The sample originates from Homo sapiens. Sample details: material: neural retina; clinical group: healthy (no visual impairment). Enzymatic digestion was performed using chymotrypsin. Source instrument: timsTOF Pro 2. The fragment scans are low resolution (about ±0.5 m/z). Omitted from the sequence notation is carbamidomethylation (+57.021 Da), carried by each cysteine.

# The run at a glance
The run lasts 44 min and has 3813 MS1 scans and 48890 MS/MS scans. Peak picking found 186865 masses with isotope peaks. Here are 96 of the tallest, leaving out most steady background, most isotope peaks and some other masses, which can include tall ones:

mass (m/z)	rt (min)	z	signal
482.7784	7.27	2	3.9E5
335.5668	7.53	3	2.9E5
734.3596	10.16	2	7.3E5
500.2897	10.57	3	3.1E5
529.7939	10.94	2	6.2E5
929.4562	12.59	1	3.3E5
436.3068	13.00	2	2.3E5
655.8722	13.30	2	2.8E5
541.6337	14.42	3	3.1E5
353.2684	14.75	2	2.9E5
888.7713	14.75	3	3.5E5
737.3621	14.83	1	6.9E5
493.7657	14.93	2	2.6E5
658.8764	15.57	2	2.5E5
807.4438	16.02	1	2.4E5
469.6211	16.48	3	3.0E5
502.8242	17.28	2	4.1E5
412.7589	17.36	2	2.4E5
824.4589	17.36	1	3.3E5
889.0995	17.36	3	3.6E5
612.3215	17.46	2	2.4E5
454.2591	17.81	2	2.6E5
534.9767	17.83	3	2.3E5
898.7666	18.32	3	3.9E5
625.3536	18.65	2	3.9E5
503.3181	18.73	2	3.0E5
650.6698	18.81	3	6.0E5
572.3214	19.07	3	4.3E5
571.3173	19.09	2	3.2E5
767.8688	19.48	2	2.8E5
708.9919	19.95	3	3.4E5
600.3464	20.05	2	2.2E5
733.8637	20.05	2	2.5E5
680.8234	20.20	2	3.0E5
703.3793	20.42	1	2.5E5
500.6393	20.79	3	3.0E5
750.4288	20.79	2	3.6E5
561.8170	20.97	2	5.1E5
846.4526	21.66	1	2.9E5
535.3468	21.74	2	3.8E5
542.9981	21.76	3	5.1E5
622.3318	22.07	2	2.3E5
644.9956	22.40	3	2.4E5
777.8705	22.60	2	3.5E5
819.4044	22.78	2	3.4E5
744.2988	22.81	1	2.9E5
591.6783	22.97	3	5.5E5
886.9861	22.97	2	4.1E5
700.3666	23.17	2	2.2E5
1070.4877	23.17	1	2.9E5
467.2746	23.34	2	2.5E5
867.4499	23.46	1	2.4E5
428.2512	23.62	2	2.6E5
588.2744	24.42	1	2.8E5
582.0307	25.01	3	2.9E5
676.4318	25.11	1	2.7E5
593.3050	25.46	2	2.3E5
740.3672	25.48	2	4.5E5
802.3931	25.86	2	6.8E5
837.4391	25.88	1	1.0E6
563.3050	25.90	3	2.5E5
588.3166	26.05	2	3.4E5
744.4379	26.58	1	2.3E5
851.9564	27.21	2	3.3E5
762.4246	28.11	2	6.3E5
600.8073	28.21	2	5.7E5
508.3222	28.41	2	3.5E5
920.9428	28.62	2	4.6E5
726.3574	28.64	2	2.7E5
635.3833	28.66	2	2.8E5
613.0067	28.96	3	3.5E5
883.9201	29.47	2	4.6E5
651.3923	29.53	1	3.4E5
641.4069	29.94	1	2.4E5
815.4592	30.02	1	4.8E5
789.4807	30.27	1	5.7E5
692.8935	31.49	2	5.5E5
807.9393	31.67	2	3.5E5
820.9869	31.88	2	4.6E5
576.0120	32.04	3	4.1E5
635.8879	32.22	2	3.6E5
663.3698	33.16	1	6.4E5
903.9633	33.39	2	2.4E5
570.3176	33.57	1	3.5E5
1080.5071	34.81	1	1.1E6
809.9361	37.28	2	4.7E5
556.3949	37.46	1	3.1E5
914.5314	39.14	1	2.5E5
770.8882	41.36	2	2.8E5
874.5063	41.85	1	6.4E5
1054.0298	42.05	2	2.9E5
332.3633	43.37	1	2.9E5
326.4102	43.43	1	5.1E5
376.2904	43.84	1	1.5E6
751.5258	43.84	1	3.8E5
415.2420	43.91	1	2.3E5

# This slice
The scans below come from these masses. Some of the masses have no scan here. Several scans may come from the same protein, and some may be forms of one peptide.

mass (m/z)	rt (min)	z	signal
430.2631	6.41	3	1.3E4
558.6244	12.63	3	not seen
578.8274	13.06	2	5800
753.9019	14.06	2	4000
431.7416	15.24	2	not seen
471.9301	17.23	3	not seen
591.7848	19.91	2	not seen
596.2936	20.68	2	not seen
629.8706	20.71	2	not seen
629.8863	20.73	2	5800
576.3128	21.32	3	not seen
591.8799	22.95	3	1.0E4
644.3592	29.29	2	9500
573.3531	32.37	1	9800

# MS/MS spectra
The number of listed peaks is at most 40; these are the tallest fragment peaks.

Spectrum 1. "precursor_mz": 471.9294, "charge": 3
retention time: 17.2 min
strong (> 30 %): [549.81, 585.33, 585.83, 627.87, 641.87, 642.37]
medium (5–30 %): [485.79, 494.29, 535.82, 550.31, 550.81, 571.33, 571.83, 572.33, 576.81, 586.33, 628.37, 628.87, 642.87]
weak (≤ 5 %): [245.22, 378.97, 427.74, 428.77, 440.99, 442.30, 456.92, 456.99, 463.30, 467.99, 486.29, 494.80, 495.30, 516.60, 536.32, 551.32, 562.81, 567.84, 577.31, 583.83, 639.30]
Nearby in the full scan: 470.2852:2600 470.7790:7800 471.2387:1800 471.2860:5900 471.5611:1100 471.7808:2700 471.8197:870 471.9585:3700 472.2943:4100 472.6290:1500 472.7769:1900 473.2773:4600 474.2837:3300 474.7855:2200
Hits: {"RLTAEERNQAIL": 0.99}
Fragment matches: [(585.33, "b10^2"), (641.87, "b11^2"), (549.81, "b9^2"), (571.33, "b5"), (485.79, "b8^2"), (442.30, "b4"), (245.22, "y2")]

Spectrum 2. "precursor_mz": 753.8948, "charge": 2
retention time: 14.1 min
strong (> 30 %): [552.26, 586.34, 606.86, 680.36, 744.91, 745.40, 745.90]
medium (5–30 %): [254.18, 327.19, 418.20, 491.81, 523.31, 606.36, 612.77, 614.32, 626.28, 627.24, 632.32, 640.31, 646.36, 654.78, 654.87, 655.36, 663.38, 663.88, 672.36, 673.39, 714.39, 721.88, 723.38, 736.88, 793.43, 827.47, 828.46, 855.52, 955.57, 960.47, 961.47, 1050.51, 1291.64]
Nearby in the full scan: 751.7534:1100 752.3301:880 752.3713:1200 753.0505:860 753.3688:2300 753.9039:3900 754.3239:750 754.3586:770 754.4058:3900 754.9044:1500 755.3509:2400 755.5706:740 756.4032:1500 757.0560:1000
Hits: {"KSQIEQLKQQNY": 0.99}
Fragment matches: [(680.36, "y5"), (744.91, "parent-H2O^2"), (552.26, "y4"), (586.34, "b5"), (827.47, "b7"), (714.39, "b6"), (663.38, "b11^2 or y5-NH3"), (1050.51, "y8"), (955.57, "b8"), (1291.64, "y10"), (606.36, "b10^2"), (793.43, "y6"), (327.19, "b3-NH3"), (646.36, "y10^2")]

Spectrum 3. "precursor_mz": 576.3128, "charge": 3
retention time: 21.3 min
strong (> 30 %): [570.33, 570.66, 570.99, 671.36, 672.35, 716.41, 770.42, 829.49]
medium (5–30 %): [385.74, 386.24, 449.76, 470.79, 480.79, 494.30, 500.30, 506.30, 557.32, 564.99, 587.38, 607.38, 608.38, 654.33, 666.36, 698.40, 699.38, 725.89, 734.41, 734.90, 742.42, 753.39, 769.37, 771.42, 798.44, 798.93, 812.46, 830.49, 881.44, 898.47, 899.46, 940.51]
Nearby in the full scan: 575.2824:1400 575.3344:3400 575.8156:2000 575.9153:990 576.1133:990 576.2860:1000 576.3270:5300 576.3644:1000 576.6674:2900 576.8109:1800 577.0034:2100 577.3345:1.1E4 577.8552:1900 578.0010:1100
Hits: {"KEEIGNVQLEKAQQL": 0.99}
Fragment matches: [(671.36, "b6"), (770.42, "b7"), (829.49, "y7"), (570.99, "b10^2"), (716.41, "y6"), (672.35, "b6+i"), (500.30, "b4"), (812.46, "y7-NH3"), (654.33, "b6-NH3"), (798.44, "b14^2"), (771.42, "b7+i"), (898.47, "b8"), (734.41, "b13^2"), (698.40, "y6-H2O"), (830.49, "y7+i"), (385.74, "b7^2"), (940.51, "y8-NH3"), (557.32, "b5"), (899.46, "b8+i"), (449.76, "b8^2"), (587.38, "y5"), (506.30, "b9^2")]

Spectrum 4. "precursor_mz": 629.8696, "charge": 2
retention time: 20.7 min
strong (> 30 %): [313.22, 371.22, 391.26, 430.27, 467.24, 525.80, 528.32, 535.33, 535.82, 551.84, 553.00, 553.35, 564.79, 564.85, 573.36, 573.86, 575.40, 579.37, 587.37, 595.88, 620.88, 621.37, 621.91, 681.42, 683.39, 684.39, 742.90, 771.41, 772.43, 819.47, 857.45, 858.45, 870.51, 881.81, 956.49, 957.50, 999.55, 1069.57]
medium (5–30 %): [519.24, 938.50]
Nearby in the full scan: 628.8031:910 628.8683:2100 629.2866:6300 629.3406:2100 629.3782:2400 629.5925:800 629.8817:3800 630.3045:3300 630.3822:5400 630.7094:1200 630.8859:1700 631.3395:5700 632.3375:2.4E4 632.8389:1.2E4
Hits: {"RRGASSRVSLLG": 0.75, "none of these": 0.25}
Fragment matches: [(528.32, "b5"), (620.88, "parent-H2O^2"), (771.41, "b7"), (313.22, "b2"), (870.51, "b8"), (551.84, "y11^2")]

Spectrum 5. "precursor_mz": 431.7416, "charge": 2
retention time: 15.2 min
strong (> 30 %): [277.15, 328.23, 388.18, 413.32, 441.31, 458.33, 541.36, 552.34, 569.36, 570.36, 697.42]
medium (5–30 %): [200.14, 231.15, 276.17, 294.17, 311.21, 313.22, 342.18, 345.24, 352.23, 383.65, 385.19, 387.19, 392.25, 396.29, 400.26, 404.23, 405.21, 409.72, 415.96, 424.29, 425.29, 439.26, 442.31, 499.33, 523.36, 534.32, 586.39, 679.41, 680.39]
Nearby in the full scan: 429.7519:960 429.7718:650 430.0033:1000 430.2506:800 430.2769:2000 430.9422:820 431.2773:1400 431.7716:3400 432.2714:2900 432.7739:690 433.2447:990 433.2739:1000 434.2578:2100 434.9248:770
Hits: {"KAQIQQF": 0.90}
Fragment matches: [(569.36, "b5"), (441.31, "b4"), (328.23, "b3"), (697.42, "b6"), (680.39, "b6-NH3"), (424.29, "b4-NH3"), (276.17, "y2-H2O"), (404.23, "y3-H2O"), (679.41, "b6-H2O"), (311.21, "b3-NH3"), (294.17, "y2"), (442.31, "b4+i"), (425.29, "b4-NH3+i"), (200.14, "b2")]

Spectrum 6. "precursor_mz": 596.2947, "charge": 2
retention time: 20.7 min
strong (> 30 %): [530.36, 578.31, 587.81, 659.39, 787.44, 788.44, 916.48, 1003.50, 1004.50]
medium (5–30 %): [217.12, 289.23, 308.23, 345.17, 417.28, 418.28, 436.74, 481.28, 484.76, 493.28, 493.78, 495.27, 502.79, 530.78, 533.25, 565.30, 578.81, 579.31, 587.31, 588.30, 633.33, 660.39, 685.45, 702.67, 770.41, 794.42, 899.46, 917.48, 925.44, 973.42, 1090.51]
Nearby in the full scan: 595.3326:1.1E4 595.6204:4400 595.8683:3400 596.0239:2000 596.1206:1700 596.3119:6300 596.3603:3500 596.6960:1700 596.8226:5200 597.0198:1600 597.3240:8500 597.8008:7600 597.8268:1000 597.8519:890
Hits: {"TSSEQELERL": 0.99}
Fragment matches: [(659.39, "y5"), (787.44, "y6"), (1003.50, "y8"), (530.36, "y4"), (1004.50, "y8+i"), (916.48, "y7"), (788.44, "y6+i"), (417.28, "y3"), (917.48, "y7+i"), (493.28, "y8-H2O^2"), (533.25, "b5"), (530.78, "b9^2"), (660.39, "y5+i"), (770.41, "y6-NH3"), (1090.51, "y9"), (587.31, "parent-H2O^2"), (899.46, "y7-NH3")]

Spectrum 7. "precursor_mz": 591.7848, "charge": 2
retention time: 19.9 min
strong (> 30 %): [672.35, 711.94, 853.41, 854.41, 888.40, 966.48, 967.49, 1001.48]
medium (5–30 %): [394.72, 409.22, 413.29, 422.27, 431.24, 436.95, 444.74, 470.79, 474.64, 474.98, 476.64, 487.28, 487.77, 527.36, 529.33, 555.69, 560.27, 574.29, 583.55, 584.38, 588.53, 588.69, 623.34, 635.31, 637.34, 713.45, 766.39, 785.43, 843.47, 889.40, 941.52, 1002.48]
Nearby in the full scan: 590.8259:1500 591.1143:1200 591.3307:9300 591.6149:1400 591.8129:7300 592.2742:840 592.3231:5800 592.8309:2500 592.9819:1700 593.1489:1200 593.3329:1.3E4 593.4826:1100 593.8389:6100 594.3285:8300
Hits: {"SELSERDAIY": 0.99}
Fragment matches: [(888.40, "b8"), (853.41, "y7"), (1001.48, "b9"), (966.48, "y8"), (967.49, "y8+i"), (854.41, "y7+i"), (1002.48, "b9+i"), (889.40, "b8+i"), (766.39, "y6"), (637.34, "y5")]

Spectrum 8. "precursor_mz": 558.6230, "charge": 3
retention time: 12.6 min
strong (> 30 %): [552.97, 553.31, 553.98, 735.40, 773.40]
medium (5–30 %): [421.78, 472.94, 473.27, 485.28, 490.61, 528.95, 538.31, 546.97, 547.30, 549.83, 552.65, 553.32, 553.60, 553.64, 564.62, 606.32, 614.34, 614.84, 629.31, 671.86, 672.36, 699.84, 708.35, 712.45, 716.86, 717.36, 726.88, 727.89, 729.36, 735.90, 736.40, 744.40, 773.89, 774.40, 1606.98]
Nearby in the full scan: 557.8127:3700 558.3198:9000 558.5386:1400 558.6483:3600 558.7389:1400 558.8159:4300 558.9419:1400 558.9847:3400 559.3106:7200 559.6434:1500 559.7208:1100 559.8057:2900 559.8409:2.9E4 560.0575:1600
Hits: {"KLQRSVEQEENKW": 0.99}
Fragment matches: [(552.97, "parent-H2O^3"), (773.40, "y12^2"), (735.40, "b12^2"), (614.34, "b10^2"), (716.86, "y11^2"), (485.28, "b8^2"), (726.88, "b12-NH3^2 or b12-H2O^2"), (549.83, "b9^2"), (712.45, "b6"), (490.61, "b12^3")]

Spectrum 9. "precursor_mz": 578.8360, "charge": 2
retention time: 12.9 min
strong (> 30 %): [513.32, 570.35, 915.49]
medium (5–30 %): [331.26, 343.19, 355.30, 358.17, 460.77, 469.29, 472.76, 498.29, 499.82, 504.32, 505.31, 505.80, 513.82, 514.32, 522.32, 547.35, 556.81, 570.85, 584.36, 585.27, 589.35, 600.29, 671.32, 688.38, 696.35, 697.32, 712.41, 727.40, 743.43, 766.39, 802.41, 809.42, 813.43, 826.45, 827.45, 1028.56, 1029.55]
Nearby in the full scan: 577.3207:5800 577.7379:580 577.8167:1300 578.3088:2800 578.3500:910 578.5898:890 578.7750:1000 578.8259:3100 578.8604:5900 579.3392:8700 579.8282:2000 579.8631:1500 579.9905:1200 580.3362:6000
Hits: {"KILNDQNKAL": 0.99}
Fragment matches: [(513.32, "b9^2"), (915.49, "y8"), (355.30, "b3"), (826.45, "b7"), (469.29, "b4"), (1028.56, "y9"), (712.41, "b6"), (802.41, "y7"), (331.26, "y3"), (827.45, "b7+i"), (809.42, "b7-NH3"), (688.38, "y6"), (671.32, "y6-NH3"), (1029.55, "y9+i"), (584.36, "b5")]

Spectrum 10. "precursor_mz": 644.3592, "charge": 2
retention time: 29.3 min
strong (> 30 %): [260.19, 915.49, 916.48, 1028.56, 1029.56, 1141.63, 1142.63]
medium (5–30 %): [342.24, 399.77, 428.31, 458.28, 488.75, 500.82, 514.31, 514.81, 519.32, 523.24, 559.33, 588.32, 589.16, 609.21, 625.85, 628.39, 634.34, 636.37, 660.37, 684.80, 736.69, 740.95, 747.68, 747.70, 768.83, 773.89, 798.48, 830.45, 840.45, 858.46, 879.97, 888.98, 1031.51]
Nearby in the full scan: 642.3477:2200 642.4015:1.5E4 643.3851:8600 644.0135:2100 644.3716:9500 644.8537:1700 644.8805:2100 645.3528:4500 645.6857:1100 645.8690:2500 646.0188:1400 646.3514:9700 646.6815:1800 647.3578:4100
Hits: {"KSVLAETEGILQ": 0.99}
Fragment matches: [(1028.56, "b10"), (260.19, "y2"), (1029.56, "b10+i"), (915.49, "b9"), (1141.63, "b11"), (628.39, "b6"), (830.45, "a8"), (428.31, "b4"), (559.33, "y5"), (840.45, "b8-H2O"), (660.37, "y6"), (514.81, "b10^2"), (458.28, "b9^2"), (858.46, "b8")]

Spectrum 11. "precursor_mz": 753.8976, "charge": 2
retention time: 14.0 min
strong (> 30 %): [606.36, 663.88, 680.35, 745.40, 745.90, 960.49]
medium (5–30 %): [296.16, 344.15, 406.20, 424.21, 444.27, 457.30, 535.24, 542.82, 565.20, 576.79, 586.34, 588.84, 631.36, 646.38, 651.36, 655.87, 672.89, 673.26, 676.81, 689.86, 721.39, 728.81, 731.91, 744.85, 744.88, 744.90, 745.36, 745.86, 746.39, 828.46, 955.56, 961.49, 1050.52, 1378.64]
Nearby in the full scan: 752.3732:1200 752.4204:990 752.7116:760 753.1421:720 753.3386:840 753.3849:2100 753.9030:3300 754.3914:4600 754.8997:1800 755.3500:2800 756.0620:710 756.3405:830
Same precursor as scan 2 and at about the same time. Shared peaks include scan 2's b5, b8, b10^2, y5, y8 and y10^2.
Hits: {"KSQIEQLKQQNY": 0.99}
Fragment matches: [(606.36, "b10^2"), (680.35, "y5"), (586.34, "b5"), (744.90, "parent-H2O^2"), (955.56, "b8"), (457.30, "b4"), (689.86, "y11^2"), (406.20, "y3-H2O"), (1050.52, "y8"), (296.16, "y2"), (535.24, "y4-NH3"), (424.21, "y3"), (1378.64, "y11"), (344.15, "b3"), (646.38, "y10^2")]

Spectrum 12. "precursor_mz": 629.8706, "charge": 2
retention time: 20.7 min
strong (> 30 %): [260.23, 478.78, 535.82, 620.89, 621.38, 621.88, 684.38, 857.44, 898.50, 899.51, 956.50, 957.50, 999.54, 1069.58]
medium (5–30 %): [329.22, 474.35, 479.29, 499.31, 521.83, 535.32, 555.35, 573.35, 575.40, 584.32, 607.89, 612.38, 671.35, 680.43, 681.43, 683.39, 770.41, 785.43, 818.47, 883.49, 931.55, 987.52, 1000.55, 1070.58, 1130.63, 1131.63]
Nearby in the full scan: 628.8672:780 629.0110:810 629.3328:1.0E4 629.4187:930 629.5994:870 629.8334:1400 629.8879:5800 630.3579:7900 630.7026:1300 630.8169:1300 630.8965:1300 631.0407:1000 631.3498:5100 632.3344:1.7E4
Hits: {"KAQLNETLTKL": 0.99}
Fragment matches: [(898.50, "b8"), (999.54, "b9"), (620.89, "parent-H2O^2"), (899.51, "b8+i"), (684.38, "b6"), (260.23, "y2"), (1130.63, "y10"), (1000.55, "b9+i"), (555.35, "b5"), (818.47, "y7"), (785.43, "b7"), (931.55, "y8"), (575.40, "y5"), (474.35, "y4")]

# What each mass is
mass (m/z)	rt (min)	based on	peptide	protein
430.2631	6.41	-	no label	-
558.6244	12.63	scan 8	KLQRSVEQEENKW	KTN1
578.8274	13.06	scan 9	KILNDQNKAL	KTN1
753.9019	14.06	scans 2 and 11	KSQIEQLKQQNY	KTN1
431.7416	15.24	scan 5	KAQIQQF	KTN1
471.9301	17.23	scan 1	RLTAEERNQAIL	PCBD2
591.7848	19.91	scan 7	SELSERDAIY	PCBD2
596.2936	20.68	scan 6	TSSEQELERL	KTN1
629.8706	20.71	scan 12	KAQLNETLTKL	KTN1
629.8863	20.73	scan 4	RRGASSRVSLLG (uncertain)	-
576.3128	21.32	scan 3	KEEIGNVQLEKAQQL	KTN1
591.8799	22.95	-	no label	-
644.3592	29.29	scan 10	KSVLAETEGILQ	KTN1
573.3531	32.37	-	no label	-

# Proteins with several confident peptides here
- Scans 1 and 7: 2 peptides of Pterin-4-alpha-carbinolamine dehydratase 2 (PCBD2, Q9H0N5). These scans cover residues 34-45 and 53-62 of its 130 residues.
- Scans 2, 3, 5, 6, 8, 9, 10, 11 and 12: 8 peptides of Kinectin (KTN1, Q86UP2). These scans cover residues 582-588, 701-710, 842-856, 974-985, 1140-1164, 1183-1192 and 1259-1269 of its 1357 residues.